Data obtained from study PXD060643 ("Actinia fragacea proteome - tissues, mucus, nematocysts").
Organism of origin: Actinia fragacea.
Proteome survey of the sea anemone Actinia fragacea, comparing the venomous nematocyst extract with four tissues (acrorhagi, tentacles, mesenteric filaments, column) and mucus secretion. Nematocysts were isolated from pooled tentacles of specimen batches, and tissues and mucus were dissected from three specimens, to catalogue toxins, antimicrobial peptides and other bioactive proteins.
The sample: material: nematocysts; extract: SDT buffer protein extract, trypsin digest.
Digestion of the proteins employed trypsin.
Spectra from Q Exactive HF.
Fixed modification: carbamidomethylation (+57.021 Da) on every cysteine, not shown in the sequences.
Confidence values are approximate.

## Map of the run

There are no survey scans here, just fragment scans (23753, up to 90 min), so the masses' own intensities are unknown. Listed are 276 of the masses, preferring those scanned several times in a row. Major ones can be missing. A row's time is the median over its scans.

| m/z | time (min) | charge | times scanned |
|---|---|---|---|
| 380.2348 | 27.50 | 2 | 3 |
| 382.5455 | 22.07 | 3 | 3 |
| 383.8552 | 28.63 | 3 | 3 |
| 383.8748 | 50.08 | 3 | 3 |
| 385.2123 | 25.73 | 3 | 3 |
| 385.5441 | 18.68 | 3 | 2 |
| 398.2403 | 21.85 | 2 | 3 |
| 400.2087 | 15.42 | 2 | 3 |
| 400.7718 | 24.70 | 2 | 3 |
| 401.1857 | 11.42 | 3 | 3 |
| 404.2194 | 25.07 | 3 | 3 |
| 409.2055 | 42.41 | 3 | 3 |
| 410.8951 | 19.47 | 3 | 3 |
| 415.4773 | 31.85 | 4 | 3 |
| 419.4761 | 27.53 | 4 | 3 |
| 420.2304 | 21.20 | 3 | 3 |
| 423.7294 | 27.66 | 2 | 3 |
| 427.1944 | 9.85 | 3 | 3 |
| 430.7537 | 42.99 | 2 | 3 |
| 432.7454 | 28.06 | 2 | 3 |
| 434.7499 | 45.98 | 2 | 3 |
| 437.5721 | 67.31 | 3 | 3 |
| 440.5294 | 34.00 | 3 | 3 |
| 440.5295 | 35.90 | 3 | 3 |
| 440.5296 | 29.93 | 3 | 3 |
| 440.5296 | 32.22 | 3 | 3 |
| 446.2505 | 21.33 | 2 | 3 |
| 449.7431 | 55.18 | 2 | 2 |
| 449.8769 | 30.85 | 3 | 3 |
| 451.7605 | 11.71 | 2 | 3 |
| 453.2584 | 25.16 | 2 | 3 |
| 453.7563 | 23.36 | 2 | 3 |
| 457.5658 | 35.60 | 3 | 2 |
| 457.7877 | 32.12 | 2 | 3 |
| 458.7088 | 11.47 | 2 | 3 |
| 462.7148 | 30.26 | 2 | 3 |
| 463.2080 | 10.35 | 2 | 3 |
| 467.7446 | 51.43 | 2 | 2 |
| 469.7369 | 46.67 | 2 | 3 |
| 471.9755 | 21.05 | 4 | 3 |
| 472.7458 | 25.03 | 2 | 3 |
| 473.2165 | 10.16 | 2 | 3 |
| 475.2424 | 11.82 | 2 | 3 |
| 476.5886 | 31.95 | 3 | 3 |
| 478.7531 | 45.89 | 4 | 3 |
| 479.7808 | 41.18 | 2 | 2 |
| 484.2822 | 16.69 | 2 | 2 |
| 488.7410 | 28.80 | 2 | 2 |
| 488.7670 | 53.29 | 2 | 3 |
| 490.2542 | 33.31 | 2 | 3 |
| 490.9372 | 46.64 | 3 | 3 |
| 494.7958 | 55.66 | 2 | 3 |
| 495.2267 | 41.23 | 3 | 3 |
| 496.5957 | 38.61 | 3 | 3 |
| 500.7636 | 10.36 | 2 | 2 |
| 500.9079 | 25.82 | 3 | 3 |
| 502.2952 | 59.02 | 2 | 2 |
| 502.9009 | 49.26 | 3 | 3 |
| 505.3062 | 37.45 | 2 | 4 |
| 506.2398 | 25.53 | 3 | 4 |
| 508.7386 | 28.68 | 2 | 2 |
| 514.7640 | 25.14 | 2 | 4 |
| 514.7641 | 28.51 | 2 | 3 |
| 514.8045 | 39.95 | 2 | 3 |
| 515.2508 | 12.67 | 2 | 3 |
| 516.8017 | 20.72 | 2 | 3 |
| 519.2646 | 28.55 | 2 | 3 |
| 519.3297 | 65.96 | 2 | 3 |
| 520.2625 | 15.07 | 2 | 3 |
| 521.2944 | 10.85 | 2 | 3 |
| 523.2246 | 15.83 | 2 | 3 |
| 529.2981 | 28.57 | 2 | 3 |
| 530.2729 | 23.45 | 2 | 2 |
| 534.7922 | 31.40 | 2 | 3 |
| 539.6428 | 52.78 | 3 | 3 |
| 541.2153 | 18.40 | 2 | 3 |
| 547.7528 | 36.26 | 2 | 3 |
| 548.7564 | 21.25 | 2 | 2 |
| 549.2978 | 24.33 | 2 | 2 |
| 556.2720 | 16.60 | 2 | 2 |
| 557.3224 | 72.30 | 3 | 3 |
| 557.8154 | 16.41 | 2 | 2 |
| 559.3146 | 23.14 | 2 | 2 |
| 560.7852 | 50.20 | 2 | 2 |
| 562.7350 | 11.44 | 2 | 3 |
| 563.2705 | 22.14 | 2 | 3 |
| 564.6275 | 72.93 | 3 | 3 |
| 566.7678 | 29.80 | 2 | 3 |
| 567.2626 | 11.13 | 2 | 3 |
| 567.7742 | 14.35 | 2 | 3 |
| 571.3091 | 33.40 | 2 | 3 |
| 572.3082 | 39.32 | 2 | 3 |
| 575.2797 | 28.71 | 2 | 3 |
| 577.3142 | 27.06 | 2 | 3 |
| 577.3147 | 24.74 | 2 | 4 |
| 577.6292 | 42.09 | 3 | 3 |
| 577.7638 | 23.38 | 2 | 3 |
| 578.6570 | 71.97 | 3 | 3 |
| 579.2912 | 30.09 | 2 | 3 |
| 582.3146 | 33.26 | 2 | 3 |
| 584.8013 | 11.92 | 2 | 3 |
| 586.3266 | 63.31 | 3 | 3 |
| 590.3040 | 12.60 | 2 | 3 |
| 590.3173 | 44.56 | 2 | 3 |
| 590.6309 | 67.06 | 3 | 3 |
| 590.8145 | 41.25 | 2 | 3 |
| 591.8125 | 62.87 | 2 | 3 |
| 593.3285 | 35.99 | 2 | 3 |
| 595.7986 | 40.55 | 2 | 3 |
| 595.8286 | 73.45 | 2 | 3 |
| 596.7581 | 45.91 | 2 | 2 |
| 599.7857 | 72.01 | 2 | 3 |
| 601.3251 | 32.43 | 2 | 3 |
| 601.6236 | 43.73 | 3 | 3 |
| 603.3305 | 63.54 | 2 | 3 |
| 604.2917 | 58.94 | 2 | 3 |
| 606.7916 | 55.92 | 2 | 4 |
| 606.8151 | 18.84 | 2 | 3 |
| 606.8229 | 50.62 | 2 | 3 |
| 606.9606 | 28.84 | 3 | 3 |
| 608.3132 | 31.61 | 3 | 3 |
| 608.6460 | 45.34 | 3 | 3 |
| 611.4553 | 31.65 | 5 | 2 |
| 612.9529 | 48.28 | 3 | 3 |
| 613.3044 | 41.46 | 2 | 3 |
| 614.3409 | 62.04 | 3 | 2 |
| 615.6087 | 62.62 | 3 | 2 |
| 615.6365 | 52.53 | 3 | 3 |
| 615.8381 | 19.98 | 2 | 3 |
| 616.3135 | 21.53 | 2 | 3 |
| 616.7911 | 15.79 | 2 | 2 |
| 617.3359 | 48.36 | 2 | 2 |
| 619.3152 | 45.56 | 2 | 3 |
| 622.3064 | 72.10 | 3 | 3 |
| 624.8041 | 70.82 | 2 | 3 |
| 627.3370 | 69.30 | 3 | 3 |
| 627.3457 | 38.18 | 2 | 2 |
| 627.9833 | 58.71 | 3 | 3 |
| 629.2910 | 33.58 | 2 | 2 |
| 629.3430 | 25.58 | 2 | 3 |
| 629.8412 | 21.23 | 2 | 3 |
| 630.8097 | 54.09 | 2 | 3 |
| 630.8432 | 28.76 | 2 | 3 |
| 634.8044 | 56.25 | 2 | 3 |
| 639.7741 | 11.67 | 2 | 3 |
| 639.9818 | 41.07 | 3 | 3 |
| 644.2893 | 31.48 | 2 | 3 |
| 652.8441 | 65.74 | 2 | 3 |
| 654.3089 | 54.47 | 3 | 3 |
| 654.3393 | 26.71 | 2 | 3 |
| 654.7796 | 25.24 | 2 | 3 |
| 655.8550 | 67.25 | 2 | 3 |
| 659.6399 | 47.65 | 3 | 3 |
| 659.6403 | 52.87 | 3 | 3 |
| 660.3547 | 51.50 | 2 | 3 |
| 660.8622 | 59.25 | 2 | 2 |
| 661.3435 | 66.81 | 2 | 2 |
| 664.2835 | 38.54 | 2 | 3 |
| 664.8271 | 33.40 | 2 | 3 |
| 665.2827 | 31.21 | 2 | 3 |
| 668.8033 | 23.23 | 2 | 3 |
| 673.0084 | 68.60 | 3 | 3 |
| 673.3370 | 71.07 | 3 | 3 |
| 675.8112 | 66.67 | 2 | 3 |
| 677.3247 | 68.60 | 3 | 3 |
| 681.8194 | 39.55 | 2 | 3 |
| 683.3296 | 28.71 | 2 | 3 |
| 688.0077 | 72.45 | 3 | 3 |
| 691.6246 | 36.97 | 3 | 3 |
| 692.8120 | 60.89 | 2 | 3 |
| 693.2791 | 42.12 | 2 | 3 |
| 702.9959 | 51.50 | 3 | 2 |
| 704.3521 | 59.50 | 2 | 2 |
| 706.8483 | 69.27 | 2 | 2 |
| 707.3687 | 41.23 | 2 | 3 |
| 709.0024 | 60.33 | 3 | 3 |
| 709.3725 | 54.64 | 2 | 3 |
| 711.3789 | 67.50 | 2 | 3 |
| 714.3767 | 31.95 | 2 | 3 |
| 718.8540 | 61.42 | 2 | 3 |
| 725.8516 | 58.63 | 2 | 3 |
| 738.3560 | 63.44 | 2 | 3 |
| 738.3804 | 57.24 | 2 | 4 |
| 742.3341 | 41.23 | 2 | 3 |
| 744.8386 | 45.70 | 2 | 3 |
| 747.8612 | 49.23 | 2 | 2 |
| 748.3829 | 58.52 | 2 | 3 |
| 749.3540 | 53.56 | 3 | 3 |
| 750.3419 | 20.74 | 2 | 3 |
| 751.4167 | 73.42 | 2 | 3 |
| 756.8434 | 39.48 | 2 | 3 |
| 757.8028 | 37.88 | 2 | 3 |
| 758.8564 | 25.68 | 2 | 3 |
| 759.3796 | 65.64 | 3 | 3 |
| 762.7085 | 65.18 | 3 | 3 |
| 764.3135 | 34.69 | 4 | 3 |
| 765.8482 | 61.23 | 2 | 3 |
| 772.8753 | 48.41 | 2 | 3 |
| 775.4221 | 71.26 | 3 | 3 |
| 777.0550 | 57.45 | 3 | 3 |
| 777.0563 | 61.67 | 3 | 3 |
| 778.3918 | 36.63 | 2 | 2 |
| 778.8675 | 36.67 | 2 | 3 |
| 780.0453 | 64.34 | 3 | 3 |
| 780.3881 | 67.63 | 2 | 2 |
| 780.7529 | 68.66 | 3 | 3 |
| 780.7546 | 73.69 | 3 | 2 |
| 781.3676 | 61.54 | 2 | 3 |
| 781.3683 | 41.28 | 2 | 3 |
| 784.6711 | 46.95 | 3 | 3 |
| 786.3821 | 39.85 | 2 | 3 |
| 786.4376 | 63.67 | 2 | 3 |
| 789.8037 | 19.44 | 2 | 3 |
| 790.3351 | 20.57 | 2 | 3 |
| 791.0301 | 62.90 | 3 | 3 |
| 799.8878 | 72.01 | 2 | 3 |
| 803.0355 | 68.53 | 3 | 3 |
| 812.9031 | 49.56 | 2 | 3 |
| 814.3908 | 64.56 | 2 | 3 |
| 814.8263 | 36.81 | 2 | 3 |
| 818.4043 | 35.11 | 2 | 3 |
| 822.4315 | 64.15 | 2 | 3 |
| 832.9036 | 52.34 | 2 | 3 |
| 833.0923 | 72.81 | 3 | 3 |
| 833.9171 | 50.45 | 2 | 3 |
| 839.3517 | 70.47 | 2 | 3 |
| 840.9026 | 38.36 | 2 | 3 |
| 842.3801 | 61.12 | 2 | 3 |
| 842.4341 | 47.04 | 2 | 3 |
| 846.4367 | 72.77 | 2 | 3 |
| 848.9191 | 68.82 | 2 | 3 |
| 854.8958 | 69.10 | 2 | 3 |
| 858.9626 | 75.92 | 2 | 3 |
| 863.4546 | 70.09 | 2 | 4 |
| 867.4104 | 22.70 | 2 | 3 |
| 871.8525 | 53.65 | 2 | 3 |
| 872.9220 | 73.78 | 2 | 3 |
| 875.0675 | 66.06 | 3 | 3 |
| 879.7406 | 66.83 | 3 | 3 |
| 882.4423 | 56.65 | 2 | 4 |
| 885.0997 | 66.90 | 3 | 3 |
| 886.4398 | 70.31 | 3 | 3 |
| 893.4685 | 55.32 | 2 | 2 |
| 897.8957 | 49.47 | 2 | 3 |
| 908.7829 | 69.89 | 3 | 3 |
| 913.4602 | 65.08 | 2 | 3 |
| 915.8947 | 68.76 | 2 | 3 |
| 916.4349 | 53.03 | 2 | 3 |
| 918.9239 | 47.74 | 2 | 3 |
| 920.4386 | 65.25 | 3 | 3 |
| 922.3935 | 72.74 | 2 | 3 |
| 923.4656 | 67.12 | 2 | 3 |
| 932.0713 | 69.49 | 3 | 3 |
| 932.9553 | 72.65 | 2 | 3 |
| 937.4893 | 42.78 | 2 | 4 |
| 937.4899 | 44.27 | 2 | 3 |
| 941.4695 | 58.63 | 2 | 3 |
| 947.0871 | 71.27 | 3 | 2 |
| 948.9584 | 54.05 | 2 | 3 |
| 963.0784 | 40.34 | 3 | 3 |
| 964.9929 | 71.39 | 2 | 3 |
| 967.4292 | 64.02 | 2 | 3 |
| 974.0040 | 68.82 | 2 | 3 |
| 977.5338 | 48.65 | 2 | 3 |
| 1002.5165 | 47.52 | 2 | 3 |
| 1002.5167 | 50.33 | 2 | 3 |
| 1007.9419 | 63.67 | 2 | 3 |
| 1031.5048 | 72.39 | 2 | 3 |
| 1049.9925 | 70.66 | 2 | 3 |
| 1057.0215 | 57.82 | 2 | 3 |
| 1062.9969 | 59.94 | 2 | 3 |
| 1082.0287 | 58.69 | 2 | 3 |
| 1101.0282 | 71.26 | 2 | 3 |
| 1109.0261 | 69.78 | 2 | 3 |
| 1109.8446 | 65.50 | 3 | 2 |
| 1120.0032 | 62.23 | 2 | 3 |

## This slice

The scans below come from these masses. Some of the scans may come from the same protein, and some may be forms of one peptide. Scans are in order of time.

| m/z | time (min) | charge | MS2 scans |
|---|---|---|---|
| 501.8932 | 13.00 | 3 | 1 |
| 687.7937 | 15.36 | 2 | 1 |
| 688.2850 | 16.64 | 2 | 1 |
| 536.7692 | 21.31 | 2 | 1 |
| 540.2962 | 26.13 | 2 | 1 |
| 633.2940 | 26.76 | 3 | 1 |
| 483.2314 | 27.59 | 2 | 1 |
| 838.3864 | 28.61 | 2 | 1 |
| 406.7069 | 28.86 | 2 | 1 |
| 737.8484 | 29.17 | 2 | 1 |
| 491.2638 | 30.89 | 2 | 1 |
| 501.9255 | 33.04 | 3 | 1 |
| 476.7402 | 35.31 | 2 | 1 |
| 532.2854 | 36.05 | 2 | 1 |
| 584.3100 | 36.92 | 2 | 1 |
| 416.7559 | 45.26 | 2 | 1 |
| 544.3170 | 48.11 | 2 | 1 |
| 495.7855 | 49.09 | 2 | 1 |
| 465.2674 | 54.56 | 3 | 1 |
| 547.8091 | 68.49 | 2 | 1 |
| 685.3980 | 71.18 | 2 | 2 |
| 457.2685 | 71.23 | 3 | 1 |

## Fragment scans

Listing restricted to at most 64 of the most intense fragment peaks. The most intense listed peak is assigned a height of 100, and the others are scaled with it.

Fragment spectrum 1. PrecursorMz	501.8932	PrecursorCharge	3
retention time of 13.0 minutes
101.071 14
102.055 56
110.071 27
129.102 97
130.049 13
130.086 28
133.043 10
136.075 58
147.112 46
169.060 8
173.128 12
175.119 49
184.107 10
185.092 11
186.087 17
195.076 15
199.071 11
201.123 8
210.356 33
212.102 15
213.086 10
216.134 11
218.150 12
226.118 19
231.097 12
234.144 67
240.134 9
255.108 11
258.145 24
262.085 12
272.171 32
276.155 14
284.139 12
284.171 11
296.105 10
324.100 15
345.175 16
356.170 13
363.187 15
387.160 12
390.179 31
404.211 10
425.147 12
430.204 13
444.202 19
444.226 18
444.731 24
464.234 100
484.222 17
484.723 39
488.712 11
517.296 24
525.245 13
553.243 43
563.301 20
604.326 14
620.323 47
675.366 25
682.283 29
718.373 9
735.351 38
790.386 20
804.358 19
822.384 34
Sequence: KTCYESN[Deamidated]GVTESK 99%
Protein: Uncharacterized protein LOC116289639 (LOC116289639, A0A6P8HA47, Actinia tenebrosa)
Peak identities:
102.055 E immonium
129.102 y1-H2O
130.086 y1-NH3
133.043 C(cam) immonium
136.075 Y immonium
147.112 y1
173.128 internal VT-CO
201.123 internal VT
213.086 internal TE-H2O
216.134 y2-H2O
231.097 internal TE
234.144 y2
240.134 internal GVT-H2O
258.145 internal GVT
262.085 internal TC
296.105 internal CY-CO
324.100 internal CY
345.175 y3-H2O
363.187 y3
390.179 b3
425.147 internal TCY
464.234 y4
525.245 a4
553.243 b4
563.301 y5
620.323 y6
682.283 b5
735.351 y7
822.384 y8

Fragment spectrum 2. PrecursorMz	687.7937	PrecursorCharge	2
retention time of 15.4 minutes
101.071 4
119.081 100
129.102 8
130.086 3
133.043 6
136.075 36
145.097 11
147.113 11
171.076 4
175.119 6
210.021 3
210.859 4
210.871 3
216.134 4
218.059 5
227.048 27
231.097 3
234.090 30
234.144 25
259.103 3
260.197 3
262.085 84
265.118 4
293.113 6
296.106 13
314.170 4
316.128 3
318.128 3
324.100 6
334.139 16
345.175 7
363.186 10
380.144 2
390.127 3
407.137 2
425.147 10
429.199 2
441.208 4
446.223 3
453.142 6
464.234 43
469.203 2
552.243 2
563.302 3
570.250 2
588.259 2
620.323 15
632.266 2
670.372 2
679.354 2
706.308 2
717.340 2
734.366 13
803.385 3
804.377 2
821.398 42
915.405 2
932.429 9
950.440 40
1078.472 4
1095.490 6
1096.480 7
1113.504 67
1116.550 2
Relative to scan 1, this peptide measures about 129.08 Da lighter. Shared peaks include scan 1's y1, y2, y3, y4, y5 and y6.
Sequence: TCYESNGVTESK 99%
Protein: Uncharacterized protein LOC116289639 (LOC116289639, A0A6P8HA47, Actinia tenebrosa)
Peak identities:
129.102 y1-H2O
130.086 y1-NH3
133.043 C(cam) immonium
136.075 Y immonium
147.113 y1
216.134 y2-H2O
231.097 internal TE
234.090 a2
234.144 y2
259.103 internal SNG
262.085 b2
265.118 internal YE-CO
293.113 internal YE
296.106 internal CY-CO
318.128 internal TES
324.100 internal CY
345.175 y3-H2O
363.186 y3
380.144 internal YES
407.137 b3-H2O
425.147 b3
446.223 y4-H2O
453.142 internal CYE
464.234 y4
563.302 y5
620.323 y6
717.340 y7-NH3
734.366 y7
803.385 y8-H2O
804.377 y8-NH3
821.398 y8
932.429 y9-H2O
950.440 y9
1095.490 y10-H2O
1096.480 y10-NH3
1113.504 y10

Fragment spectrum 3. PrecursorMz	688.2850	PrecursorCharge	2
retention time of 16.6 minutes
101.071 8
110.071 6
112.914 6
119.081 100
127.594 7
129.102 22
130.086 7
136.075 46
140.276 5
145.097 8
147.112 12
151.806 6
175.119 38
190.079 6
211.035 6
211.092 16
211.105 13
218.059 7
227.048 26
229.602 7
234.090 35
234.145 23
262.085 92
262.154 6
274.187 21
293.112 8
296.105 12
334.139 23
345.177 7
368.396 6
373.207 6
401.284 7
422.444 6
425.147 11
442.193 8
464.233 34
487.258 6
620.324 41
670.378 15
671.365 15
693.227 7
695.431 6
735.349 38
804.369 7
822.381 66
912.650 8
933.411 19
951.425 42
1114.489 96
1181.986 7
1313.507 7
Compared with scan 2, the neutral mass is about 0.98 Da heavier. Recurring here: that scan's b2, b3, y1, y2, y4 and y6. Shifted by that mass: scan 2's y7 to 735.349, y8 to 822.381, y9 to 951.425, y10 to 1114.489.
Sequence: TCYESN[Deamidated]GVTESK 99%
Protein: Uncharacterized protein LOC116289639 (LOC116289639, A0A6P8HA47, Actinia tenebrosa)
Peak identities:
129.102 y1-H2O
130.086 y1-NH3
136.075 Y immonium
147.112 y1
234.090 a2
234.145 y2
262.085 b2
293.112 internal YE
345.177 y3-H2O
425.147 b3
464.233 y4
620.324 y6
735.349 y7
804.369 y8-H2O
822.381 y8
933.411 y9-H2O
951.425 y9
1114.489 y10

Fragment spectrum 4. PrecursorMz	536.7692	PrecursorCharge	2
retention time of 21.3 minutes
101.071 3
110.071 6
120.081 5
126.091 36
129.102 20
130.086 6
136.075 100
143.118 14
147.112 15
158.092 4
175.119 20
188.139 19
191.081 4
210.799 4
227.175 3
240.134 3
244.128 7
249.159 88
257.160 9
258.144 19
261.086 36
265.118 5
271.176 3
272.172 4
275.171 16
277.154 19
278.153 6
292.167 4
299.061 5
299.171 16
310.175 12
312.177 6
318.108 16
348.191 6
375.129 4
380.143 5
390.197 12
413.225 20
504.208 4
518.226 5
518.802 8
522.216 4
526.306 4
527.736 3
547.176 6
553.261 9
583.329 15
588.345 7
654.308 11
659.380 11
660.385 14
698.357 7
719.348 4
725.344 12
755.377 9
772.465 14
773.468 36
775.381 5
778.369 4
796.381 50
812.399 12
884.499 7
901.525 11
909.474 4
Sequence: YIAATYDQK 99%
Protein: Uncharacterized protein LOC116289639 (LOC116289639, A0A6P8HA47, Actinia tenebrosa)
Peak identities:
101.071 Q immonium
129.102 y1-H2O
130.086 y1-NH3
136.075 Y immonium
147.112 y1
244.128 internal AAT
249.159 a2
257.160 y2-H2O
258.144 y2-NH3
265.118 internal TY
275.171 y2
277.154 b2
348.191 b3
380.143 internal TYD
390.197 y3
553.261 y4
654.308 y5
725.344 y6
778.369 y7-H2O
796.381 y7

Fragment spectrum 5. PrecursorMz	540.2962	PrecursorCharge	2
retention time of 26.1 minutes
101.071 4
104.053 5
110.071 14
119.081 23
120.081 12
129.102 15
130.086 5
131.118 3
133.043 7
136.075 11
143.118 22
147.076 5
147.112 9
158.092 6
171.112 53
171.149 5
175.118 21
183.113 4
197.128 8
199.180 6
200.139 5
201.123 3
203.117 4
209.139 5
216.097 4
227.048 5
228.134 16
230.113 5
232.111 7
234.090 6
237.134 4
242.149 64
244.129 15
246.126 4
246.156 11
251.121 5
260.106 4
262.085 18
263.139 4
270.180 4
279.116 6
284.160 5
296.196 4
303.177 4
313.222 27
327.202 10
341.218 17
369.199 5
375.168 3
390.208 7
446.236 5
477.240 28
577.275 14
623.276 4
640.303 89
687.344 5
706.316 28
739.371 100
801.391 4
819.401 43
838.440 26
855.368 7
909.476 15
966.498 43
Sequence: IGAVVYSSGAR 99%
Protein: Uncharacterized protein LOC116289639 (LOC116289639, A0A6P8HA47, Actinia tenebrosa)
Peak identities:
136.075 Y immonium
143.118 a2
158.092 y1-NH3
171.112 b2
175.118 y1
216.097 internal SGA
228.134 internal GAV
242.149 b3
246.156 y2
263.139 internal VY
270.180 internal AVV
303.177 y3
313.222 a4
327.202 internal GAVV
341.218 b4
390.208 y4
446.236 y9-H2O²⁺
477.240 y5
623.276 y6-NH3
640.303 y6
739.371 y7
838.440 y8
909.476 y9
966.498 y10

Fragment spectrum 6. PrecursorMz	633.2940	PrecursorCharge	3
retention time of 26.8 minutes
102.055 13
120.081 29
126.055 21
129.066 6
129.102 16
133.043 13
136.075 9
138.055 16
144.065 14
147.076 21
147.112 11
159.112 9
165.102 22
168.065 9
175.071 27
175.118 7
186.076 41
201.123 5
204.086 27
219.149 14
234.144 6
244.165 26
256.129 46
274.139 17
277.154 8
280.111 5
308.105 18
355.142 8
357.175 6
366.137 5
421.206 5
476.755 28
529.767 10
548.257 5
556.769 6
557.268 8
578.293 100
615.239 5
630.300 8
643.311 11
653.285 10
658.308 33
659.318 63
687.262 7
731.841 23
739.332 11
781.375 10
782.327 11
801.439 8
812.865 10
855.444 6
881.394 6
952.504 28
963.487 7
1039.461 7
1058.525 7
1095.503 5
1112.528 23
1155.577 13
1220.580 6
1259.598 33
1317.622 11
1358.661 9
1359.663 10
Sequence: not identified

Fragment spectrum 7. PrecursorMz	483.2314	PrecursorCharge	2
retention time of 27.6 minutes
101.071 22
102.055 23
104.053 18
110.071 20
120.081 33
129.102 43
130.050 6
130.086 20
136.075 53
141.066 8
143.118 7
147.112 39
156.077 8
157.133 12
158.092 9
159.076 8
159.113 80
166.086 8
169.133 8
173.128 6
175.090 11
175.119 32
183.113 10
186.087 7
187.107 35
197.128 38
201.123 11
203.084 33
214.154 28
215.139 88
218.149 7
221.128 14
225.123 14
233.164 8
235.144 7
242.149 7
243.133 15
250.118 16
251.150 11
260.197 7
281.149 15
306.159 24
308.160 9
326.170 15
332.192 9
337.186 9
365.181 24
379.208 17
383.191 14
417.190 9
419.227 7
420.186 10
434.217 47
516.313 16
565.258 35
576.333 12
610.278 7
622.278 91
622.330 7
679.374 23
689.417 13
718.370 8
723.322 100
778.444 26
Sequence: ELTGMQMR 99%
Protein: Uncharacterized protein LOC116289639 (LOC116289639, A0A6P8HA47, Actinia tenebrosa)
Peak identities:
101.071 Q immonium
102.055 a1
104.053 M immonium
158.092 y1-NH3
175.119 y1
215.139 a2
225.123 b2-H2O
243.133 b2
306.159 y2
326.170 b3-H2O
383.191 b4-H2O
417.190 y3-NH3
434.217 y3
565.258 y4
622.278 y5
723.322 y6

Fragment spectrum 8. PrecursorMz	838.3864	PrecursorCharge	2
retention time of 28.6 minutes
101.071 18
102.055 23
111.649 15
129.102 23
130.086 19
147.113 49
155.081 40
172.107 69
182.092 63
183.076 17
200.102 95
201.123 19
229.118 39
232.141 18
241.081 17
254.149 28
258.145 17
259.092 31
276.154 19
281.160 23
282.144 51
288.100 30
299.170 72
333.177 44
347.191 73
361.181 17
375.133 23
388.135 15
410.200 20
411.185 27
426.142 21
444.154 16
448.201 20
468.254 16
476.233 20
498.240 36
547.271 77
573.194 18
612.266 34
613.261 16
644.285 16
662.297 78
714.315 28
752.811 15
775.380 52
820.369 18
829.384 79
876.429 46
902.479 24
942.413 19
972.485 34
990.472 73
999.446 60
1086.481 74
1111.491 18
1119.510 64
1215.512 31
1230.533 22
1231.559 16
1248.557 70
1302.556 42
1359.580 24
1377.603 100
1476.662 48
Sequence: QAVEEENTLDAEAEK 99%
Protein: Uncharacterized protein LOC116289639 (LOC116289639, A0A6P8HA47, Actinia tenebrosa)
Peak identities:
101.071 a1
102.055 E immonium
129.102 y1-H2O
130.086 y1-NH3
147.113 y1
172.107 a2
182.092 b2-H2O
183.076 b2-NH3
200.102 b2
201.123 internal VE-CO
229.118 internal VE
241.081 internal EE-H2O
258.145 y2-H2O
259.092 internal EE
276.154 y2
281.160 b3-H2O
282.144 b3-NH3
299.170 b3
347.191 y3
388.135 internal EEE
410.200 b4-H2O
411.185 b4-NH3
476.233 y4
547.271 y5
644.285 y6-H2O
662.297 y6
775.380 y7
829.384 p-H2O²⁺
876.429 y8
990.472 y9
1111.491 b10-H2O
1119.510 y10
1248.557 y11
1359.580 y12-H2O
1377.603 y12
1476.662 y13

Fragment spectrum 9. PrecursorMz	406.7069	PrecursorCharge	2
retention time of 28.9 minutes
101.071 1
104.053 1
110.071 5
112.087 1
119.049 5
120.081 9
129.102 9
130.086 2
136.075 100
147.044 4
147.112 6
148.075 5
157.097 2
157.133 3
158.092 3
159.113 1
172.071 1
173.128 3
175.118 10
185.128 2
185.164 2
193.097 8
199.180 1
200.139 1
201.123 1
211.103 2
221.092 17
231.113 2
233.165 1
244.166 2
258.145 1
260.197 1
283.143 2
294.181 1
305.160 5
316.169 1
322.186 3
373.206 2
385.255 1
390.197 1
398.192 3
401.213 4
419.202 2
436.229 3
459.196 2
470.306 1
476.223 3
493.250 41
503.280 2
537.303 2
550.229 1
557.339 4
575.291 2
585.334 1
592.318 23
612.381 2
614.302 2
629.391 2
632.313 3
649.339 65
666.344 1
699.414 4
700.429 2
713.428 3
Sequence: YGVGNFR 99%
Protein: Uncharacterized protein LOC116289639 (LOC116289639, A0A6P8HA47, Actinia tenebrosa)
Peak identities:
112.087 R-NH3 immonium
120.081 F immonium
129.102 internal GV-CO
136.075 Y immonium
157.097 internal GV
158.092 y1-NH3
172.071 internal GN
175.118 y1
193.097 a2
221.092 b2
305.160 y2-NH3
322.186 y2
398.192 p-NH3²⁺
419.202 y3-NH3
436.229 y3
476.223 y4-NH3
493.250 y4
575.291 y5-NH3
592.318 y5
632.313 y6-NH3
649.339 y6

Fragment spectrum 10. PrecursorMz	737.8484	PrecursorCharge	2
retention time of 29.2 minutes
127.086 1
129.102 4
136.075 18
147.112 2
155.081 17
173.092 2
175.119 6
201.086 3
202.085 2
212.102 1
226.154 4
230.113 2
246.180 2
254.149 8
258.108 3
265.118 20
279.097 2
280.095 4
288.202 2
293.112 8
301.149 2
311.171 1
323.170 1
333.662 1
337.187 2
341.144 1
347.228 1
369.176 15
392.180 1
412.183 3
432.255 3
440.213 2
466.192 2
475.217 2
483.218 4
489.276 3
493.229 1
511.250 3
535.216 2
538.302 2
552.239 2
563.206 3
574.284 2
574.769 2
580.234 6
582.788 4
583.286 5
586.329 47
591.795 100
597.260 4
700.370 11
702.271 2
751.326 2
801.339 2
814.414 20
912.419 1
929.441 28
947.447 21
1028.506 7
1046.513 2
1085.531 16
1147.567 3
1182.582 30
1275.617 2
Sequence: YEPGVDNNPGGSIR 99%
Protein: Uncharacterized protein LOC116289639 (LOC116289639, A0A6P8HA47, Actinia tenebrosa)
Peak identities:
127.086 internal PG-CO
136.075 Y immonium
155.081 internal PG
175.119 y1
212.102 internal NP
254.149 internal PGV
265.118 a2
288.202 y2
293.112 b2
369.176 internal PGVD
432.255 y4
483.218 internal PGVDN
489.276 y5
582.788 y12-H2O²⁺
583.286 y12-NH3²⁺
586.329 y6
591.795 y12²⁺
597.260 internal PGVDNN
700.370 y7
814.414 y8
912.419 y9-NH3
929.441 y9
1028.506 y10
1085.531 y11
1182.582 y12

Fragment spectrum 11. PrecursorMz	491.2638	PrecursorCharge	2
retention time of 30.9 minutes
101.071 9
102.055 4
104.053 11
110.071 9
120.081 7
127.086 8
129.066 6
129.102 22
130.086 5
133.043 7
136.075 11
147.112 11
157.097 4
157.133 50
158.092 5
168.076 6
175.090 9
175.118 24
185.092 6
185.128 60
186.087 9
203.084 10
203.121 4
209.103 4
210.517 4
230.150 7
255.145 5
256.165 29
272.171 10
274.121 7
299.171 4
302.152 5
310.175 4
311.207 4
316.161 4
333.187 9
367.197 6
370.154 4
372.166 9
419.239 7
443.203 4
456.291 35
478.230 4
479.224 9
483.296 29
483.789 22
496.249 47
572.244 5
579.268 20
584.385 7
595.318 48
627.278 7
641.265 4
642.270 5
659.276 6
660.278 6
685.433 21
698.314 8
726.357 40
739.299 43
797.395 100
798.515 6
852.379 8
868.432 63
Sequence: IAAMVYGTR 99%
Protein: Uncharacterized protein LOC116289639 (LOC116289639, A0A6P8HA47, Actinia tenebrosa)
Peak identities:
104.053 M immonium
136.075 Y immonium
157.133 a2
158.092 y1-NH3
175.090 internal AM-CO
175.118 y1
185.128 b2
203.084 internal AM
256.165 b3
274.121 internal AAM
302.152 internal AMV
316.161 y3-NH3
333.187 y3
479.224 y4-NH3
496.249 y4
595.318 y5
726.357 y6
797.395 y7
868.432 y8
Probable second peptide in the scan: AYHAESIAMEGYK, 3+, precursor 490.56. Ions: y1 147.112, y2 310.175, y3 367.197, b3 372.166, b4 443.203, b5 572.244, y5 627.278, b6 659.276, y6 698.314

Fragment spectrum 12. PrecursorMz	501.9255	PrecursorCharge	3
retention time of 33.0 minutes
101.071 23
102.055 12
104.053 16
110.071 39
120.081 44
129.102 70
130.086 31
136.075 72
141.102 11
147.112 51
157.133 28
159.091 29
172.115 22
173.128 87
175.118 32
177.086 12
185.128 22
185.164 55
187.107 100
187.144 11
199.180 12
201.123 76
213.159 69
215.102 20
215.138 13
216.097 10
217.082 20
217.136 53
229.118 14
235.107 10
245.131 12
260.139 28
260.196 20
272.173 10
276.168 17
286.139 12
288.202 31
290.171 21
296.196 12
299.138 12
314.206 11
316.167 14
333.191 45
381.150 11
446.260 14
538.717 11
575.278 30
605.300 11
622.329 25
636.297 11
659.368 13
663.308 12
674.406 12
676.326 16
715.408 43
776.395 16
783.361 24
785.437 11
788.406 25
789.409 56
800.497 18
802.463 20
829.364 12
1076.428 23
Sequence: KINEHVFTSDWK 90%
Protein: Uncharacterized protein LOC116289639 (LOC116289639, A0A6P8HA47, Actinia tenebrosa)
Peak identities:
102.055 E immonium
110.071 H immonium
120.081 F immonium
129.102 y1-H2O
130.086 y1-NH3
147.112 y1
159.091 W immonium
216.097 y3-NH3²⁺
316.167 y2-NH3
333.191 y2
605.300 b5-NH3
622.329 b5
636.297 y5
783.361 y6

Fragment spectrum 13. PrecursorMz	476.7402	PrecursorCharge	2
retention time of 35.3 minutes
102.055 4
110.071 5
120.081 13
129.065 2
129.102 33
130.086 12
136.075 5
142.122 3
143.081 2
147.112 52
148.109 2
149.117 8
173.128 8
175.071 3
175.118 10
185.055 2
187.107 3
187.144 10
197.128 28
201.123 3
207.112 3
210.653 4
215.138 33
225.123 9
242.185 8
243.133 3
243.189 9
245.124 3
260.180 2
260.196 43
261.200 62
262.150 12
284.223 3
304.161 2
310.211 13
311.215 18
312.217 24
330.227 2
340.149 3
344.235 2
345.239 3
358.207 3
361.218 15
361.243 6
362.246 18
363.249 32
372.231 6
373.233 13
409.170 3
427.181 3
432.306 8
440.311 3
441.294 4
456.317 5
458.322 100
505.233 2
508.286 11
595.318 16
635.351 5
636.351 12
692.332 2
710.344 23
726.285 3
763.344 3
Sequence: ELDSFVSR 99%
Protein: Uncharacterized protein LOC116289639 (LOC116289639, A0A6P8HA47, Actinia tenebrosa)
Peak identities:
102.055 a1
120.081 F immonium
175.118 y1
215.138 a2
225.123 b2-H2O
243.133 b2
245.124 y2-NH3
262.150 y2
340.149 b3-H2O
361.218 y3
427.181 b4-H2O
508.286 y4
595.318 y5
692.332 y6-H2O
710.344 y6

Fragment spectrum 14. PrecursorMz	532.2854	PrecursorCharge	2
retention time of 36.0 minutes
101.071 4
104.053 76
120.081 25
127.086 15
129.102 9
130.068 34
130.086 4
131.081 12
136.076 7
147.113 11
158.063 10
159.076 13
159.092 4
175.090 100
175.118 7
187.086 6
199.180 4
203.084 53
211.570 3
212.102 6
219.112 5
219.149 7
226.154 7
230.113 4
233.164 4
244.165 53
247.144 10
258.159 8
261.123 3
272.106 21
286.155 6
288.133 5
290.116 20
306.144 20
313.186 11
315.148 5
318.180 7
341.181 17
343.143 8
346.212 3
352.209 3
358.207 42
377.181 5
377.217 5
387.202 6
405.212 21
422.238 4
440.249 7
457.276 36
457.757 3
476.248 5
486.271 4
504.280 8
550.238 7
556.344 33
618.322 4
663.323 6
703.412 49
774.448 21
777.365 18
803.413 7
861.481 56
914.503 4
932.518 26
Sequence: MASAFVVNPK 99%
Protein: Uncharacterized protein LOC116289639 (LOC116289639, A0A6P8HA47, Actinia tenebrosa)
Peak identities:
104.053 M immonium
120.081 F immonium
129.102 y1-H2O
130.086 y1-NH3
131.081 internal AS-CO
147.113 y1
159.076 internal AS
175.090 a2
203.084 b2
212.102 internal NP
219.112 internal AF
219.149 internal FV-CO
226.154 y2-H2O
230.113 internal ASA
244.165 y2
247.144 internal FV
272.106 b3-H2O
288.133 internal SAF-H2O
290.116 b3
306.144 internal SAF
313.186 internal VVN
318.180 internal AFV
341.181 y3-NH3
343.143 b4-H2O
346.212 internal FVV
352.209 y6²⁺
358.207 y3
377.181 internal ASAF
405.212 internal SAFV
422.238 y8-H2O²⁺
440.249 y4-NH3
457.276 y4
457.757 y9-H2O²⁺
556.344 y5
703.412 y6
774.448 y7
861.481 y8
914.503 y9-H2O
932.518 y9

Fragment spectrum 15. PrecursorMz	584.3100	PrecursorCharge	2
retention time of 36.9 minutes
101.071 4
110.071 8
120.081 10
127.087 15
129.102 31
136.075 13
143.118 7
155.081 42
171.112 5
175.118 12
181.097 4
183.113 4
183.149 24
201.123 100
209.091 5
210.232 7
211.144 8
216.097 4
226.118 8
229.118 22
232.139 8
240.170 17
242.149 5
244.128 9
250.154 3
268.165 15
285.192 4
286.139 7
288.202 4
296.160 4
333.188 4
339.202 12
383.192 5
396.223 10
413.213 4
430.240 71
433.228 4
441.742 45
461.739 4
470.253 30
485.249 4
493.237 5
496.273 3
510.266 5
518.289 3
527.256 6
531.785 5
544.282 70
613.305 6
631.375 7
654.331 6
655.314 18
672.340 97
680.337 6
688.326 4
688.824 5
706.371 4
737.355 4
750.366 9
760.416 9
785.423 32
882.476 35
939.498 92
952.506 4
Sequence: DIGPIQNPTGR 99%
Protein: Uncharacterized protein LOC116289639 (LOC116289639, A0A6P8HA47, Actinia tenebrosa)
Peak identities:
101.071 Q immonium
127.087 internal GP-CO
143.118 internal IG-CO
155.081 internal GP
171.112 internal IG
175.118 y1
183.149 internal PI-CO
201.123 a2
211.144 internal PI
229.118 b2
232.139 y2
242.149 internal IQ
268.165 internal IGP
286.139 b3
333.188 y3
339.202 internal PIQ
383.192 b4
396.223 internal GPIQ
413.213 y4-NH3
430.240 y4
433.228 y8-NH3²⁺
441.742 y8²⁺
461.739 y9-NH3²⁺
470.253 y9²⁺
496.273 b5
527.256 y5-NH3
544.282 y5
654.331 y6-H2O
655.314 y6-NH3
672.340 y6
785.423 y7
882.476 y8
939.498 y9

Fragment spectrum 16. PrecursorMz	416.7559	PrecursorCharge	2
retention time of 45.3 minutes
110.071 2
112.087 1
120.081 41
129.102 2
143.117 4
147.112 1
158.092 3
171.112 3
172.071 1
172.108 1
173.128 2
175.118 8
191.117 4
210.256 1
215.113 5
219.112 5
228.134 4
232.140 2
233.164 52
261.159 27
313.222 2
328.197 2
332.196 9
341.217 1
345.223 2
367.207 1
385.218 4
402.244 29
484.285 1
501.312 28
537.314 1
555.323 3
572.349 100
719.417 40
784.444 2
Sequence: IFAVGLGR 50% or IFAVGIGR 50%
Protein: Uncharacterized protein LOC116289639 (LOC116289639, A0A6P8HA47, Actinia tenebrosa)
Peak identities (best match):
112.087 R-NH3 immonium
120.081 F immonium
143.117 internal AV-CO
158.092 y1-NH3
171.112 internal AV
175.118 y1
191.117 internal FA-CO
215.113 y2-NH3
219.112 internal FA
228.134 internal AVG
232.140 y2
233.164 a2
261.159 b2
328.197 y3-NH3
332.196 b3
341.217 internal AVGL
345.223 y3
385.218 y4-NH3
402.244 y4
484.285 y5-NH3
501.312 y5
555.323 y6-NH3
572.349 y6
719.417 y7

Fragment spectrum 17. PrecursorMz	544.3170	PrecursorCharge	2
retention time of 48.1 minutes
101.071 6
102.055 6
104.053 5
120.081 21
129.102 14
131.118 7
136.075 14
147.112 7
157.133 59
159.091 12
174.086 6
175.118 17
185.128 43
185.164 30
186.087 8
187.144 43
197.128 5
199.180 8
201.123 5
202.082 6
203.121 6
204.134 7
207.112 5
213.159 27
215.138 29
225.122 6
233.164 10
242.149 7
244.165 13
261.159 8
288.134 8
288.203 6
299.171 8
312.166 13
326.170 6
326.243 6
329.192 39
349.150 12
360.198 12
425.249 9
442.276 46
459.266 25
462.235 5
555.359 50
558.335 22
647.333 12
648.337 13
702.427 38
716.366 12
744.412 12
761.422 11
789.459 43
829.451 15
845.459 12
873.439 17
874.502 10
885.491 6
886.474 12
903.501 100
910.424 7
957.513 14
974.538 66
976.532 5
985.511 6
Sequence: IANSFIIGPR 99%
Protein: Uncharacterized protein LOC116289639 (LOC116289639, A0A6P8HA47, Actinia tenebrosa)
Peak identities:
120.081 F immonium
157.133 a2
174.086 internal NS-CO
175.118 y1
185.128 b2
186.087 internal AN
202.082 internal NS
233.164 internal FI-CO
261.159 internal FI
299.171 b3
312.166 y3-NH3
329.192 y3
349.150 internal NSF
425.249 y4-NH3
442.276 y4
462.235 internal NSFI
555.359 y5
702.427 y6
789.459 y7
885.491 y8-H2O
886.474 y8-NH3
903.501 y8
957.513 y9-NH3
974.538 y9

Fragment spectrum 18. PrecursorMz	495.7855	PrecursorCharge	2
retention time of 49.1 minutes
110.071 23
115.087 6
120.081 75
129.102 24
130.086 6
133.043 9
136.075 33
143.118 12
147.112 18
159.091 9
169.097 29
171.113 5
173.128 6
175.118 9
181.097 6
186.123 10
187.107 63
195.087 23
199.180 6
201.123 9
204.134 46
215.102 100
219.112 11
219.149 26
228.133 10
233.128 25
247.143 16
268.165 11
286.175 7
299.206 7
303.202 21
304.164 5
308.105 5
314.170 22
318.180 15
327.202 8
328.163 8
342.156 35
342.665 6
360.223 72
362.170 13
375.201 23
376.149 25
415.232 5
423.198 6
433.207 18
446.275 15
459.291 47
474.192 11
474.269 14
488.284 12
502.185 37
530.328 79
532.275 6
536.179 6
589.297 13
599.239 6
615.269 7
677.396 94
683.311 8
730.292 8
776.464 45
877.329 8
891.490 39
Sequence: VDVFAVGVGK 99%
Protein: Uncharacterized protein LOC116289639 (LOC116289639, A0A6P8HA47, Actinia tenebrosa)
Peak identities:
120.081 F immonium
129.102 y1-H2O
130.086 y1-NH3
143.118 internal AV-CO
147.112 y1
171.113 internal AV
186.123 y2-H2O
187.107 a2
204.134 y2
215.102 b2
219.112 internal FA
219.149 internal VF-CO
228.133 internal AVG
247.143 internal VF
286.175 a3
303.202 y3
314.170 b3
318.180 internal VFA
327.202 internal AVGV
360.223 y4
362.170 internal DVF
375.201 internal FAVG
433.207 internal DVFA
459.291 y5
530.328 y6
532.275 b5
677.396 y7
776.464 y8
891.490 y9

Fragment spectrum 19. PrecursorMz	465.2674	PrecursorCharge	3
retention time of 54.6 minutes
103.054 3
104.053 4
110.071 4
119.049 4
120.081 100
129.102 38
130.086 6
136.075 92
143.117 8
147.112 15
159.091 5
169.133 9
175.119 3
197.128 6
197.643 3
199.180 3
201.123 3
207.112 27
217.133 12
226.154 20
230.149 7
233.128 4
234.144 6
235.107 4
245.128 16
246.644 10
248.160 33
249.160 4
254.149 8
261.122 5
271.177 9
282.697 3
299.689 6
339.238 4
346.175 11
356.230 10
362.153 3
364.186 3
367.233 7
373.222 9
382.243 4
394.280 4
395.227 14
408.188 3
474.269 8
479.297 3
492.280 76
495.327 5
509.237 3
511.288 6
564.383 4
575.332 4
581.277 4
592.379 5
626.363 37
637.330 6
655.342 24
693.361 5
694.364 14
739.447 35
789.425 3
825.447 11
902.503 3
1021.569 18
Sequence: FPKPVGIYPFTK 99%
Protein: Uncharacterized protein LOC116289639 (LOC116289639, A0A6P8HA47, Actinia tenebrosa)
Peak identities:
120.081 F immonium
129.102 y1-H2O
130.086 y1-NH3
136.075 Y immonium
147.112 y1
169.133 internal PV-CO
197.128 internal PV
217.133 a2
226.154 internal PK
230.149 y2-H2O
233.128 internal YP-CO
245.128 b2
246.644 y4²⁺
248.160 y2
254.149 internal PVG
261.122 internal YP
346.175 internal PFT
367.233 internal PVGI
373.222 b3
382.243 internal KPVG
395.227 y3
408.188 internal YPF
474.269 y4-H2O
479.297 internal PKPVG
492.280 y4
509.237 internal YPFT
511.288 y9²⁺
575.332 y10²⁺
592.379 internal PKPVGI
626.363 b6
637.330 y5-H2O
655.342 y5
739.447 b7
825.447 y7
902.503 b8
1021.569 y9

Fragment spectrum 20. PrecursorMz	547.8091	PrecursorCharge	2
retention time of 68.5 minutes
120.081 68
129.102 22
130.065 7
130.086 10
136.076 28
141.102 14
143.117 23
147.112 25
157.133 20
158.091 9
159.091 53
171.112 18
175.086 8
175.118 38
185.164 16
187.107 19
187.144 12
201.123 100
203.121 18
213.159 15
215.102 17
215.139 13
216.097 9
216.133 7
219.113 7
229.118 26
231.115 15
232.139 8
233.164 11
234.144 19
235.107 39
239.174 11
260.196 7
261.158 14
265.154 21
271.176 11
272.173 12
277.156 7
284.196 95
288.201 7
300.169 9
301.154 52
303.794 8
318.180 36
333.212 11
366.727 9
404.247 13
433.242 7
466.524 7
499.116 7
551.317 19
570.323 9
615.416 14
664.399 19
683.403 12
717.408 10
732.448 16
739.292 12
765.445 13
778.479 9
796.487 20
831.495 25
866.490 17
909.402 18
Sequence: DLTTLFAVSK 99%
Protein: Uncharacterized protein LOC116289639 (LOC116289639, A0A6P8HA47, Actinia tenebrosa)
Peak identities:
120.081 F immonium
129.102 y1-H2O
130.086 y1-NH3
147.112 y1
201.123 a2
216.133 y2-H2O
229.118 b2
234.144 y2
318.180 internal FAV
333.212 y3
404.247 y4
433.242 internal TLFA
551.317 y5
664.399 y6
765.445 y7
866.490 y8

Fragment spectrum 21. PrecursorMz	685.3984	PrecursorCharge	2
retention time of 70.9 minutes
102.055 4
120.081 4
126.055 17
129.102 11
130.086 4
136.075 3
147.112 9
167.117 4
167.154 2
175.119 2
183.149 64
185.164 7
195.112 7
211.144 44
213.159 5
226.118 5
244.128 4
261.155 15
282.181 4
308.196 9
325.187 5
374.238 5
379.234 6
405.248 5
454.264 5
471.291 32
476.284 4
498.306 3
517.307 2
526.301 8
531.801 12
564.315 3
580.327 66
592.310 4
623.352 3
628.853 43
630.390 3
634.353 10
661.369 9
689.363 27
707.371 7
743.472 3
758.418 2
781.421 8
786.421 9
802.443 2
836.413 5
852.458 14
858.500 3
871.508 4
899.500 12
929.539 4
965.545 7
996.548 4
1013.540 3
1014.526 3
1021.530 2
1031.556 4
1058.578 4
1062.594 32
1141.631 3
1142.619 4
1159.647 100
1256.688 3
Sequence: LPPPLAFYPLNK 99%
Protein: Uncharacterized protein LOC116289639 (LOC116289639, A0A6P8HA47, Actinia tenebrosa)
Peak identities:
120.081 F immonium
129.102 y1-H2O
130.086 y1-NH3
136.075 Y immonium
147.112 y1
167.117 internal PP-CO
183.149 a2
195.112 internal PP
211.144 b2
244.128 y2-NH3
261.155 y2
282.181 internal PLA
308.196 b3
325.187 internal PLN
374.238 y3
379.234 internal PPLA
405.248 b4
454.264 y4-NH3
471.291 y4
476.284 internal PPPLA
526.301 internal PPLAF
531.801 y9²⁺
580.327 y10²⁺
592.310 internal PLAFY
623.352 internal PPPLAF
628.853 y11²⁺
634.353 y5
689.363 internal PPLAFY
781.421 y6
852.458 y7
871.508 a8
899.500 b8
965.545 y8
996.548 b9
1062.594 y9
1142.619 y10-NH3
1159.647 y10
1256.688 y11

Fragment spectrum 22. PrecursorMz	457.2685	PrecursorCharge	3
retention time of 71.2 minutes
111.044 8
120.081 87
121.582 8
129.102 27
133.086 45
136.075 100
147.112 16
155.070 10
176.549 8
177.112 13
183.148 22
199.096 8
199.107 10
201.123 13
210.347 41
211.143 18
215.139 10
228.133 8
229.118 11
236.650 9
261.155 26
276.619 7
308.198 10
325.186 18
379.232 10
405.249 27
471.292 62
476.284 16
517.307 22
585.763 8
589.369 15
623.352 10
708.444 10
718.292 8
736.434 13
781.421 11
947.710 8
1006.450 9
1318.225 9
The same neutral mass as scan 21, in a different charge state and at about the same time. The peaks in common include that scan's b2, b3, b4, y1, y2, y4 and y6.
Sequence: LPPPLAFYPLNK 98%
Protein: Uncharacterized protein LOC116289639 (LOC116289639, A0A6P8HA47, Actinia tenebrosa)
Peak identities:
120.081 F immonium
129.102 y1-H2O
136.075 Y immonium
147.112 y1
183.148 a2
211.143 b2
228.133 internal LN
261.155 y2
308.198 b3
325.186 internal PLN
379.232 internal PPLA
405.249 b4
471.292 y4
476.284 internal PPPLA
589.369 b6
623.352 internal PPPLAF
708.444 a7
736.434 b7
781.421 y6

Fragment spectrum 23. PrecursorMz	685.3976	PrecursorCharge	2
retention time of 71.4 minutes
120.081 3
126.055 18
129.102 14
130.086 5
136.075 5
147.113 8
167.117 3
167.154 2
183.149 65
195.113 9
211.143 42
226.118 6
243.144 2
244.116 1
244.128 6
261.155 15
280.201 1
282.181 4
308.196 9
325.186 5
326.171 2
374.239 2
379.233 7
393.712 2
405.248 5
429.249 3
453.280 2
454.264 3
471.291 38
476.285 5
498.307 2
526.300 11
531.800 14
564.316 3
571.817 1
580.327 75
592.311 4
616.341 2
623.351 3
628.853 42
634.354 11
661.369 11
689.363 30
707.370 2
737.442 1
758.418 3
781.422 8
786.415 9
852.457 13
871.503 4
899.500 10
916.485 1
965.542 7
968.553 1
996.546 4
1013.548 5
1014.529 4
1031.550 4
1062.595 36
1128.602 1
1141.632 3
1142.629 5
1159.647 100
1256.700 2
Same precursor as scan 21. Recurring here: scan 21's y7, y8, y9, y9²⁺, y10, y10²⁺, y11 and y11²⁺.
Sequence: LPPPLAFYPLNK 99%
Protein: Uncharacterized protein LOC116289639 (LOC116289639, A0A6P8HA47, Actinia tenebrosa)
Peak identities:
120.081 F immonium
129.102 y1-H2O
130.086 y1-NH3
136.075 Y immonium
147.113 y1
167.117 internal PP-CO
183.149 a2
195.113 internal PP
211.143 b2
243.144 y2-H2O
244.128 y2-NH3
261.155 y2
280.201 a3
282.181 internal PLA
308.196 b3
325.186 internal PLN
374.239 y3
379.233 internal PPLA
405.248 b4
429.249 internal PLAF
453.280 y4-H2O
454.264 y4-NH3
471.291 y4
476.285 internal PPPLA
526.300 internal PPLAF
531.800 y9²⁺
571.817 y10-NH3²⁺
580.327 y10²⁺
592.311 internal PLAFY
623.351 internal PPPLAF
628.853 y11²⁺
634.354 y5
689.363 internal PPLAFY
781.422 y6
852.457 y7
871.503 a8
899.500 b8
965.542 y8
968.553 a9
996.546 b9
1062.595 y9
1142.629 y10-NH3
1159.647 y10
1256.700 y11

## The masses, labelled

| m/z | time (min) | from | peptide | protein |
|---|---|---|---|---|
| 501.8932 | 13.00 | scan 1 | KTCYESN[Deamidated]GVTESK | Uncharacterized protein LOC116289639 (A0A6P8HA47) |
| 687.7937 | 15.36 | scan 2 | TCYESNGVTESK | Uncharacterized protein LOC116289639 (A0A6P8HA47) |
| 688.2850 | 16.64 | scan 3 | TCYESN[Deamidated]GVTESK | Uncharacterized protein LOC116289639 (A0A6P8HA47) |
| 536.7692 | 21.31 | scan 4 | YIAATYDQK | Uncharacterized protein LOC116289639 (A0A6P8HA47) |
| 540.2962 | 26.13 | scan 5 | IGAVVYSSGAR | Uncharacterized protein LOC116289639 (A0A6P8HA47) |
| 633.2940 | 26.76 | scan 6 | unknown | - |
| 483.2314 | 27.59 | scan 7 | ELTGMQMR | Uncharacterized protein LOC116289639 (A0A6P8HA47) |
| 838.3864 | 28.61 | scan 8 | QAVEEENTLDAEAEK | Uncharacterized protein LOC116289639 (A0A6P8HA47) |
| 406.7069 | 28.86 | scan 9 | YGVGNFR | Uncharacterized protein LOC116289639 (A0A6P8HA47) |
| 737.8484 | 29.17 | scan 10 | YEPGVDNNPGGSIR | Uncharacterized protein LOC116289639 (A0A6P8HA47) |
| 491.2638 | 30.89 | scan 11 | IAAMVYGTR | Uncharacterized protein LOC116289639 (A0A6P8HA47) |
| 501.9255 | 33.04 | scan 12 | KINEHVFTSDWK | Uncharacterized protein LOC116289639 (A0A6P8HA47) |
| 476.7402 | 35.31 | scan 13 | ELDSFVSR | Uncharacterized protein LOC116289639 (A0A6P8HA47) |
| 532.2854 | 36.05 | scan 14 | MASAFVVNPK | Uncharacterized protein LOC116289639 (A0A6P8HA47) |
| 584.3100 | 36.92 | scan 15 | DIGPIQNPTGR | Uncharacterized protein LOC116289639 (A0A6P8HA47) |
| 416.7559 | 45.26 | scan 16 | IFAVGLGR (I or L uncertain) | Uncharacterized protein LOC116289639 (A0A6P8HA47) |
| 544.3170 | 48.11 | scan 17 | IANSFIIGPR | Uncharacterized protein LOC116289639 (A0A6P8HA47) |
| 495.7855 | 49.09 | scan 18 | VDVFAVGVGK | Uncharacterized protein LOC116289639 (A0A6P8HA47) |
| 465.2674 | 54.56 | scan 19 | FPKPVGIYPFTK | Uncharacterized protein LOC116289639 (A0A6P8HA47) |
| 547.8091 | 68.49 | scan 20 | DLTTLFAVSK | Uncharacterized protein LOC116289639 (A0A6P8HA47) |
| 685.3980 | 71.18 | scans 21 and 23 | LPPPLAFYPLNK | Uncharacterized protein LOC116289639 (A0A6P8HA47) |
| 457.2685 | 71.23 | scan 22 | LPPPLAFYPLNK | Uncharacterized protein LOC116289639 (A0A6P8HA47) |

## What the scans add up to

- Scans 1, 2, 3, 4, 5, 7, 8, 9, 10, 11, 12, 13, 14, 15, 16, 17, 18, 19, 20, 21, 22 and 23: 19 peptides of Uncharacterized protein LOC116289639 (LOC116289639, A0A6P8HA47, Actinia tenebrosa). These scans cover residues 359-373, 453-459, 467-476, 481-489, 573-580, 586-605, 2114-2123, 2215-2224, 2259-2271, 2280-2291, 2297-2307, 2409-2417, 2500-2511, 2533-2546, 2695-2702, 2767-2776 and 2780-2790 of its 6100 residues.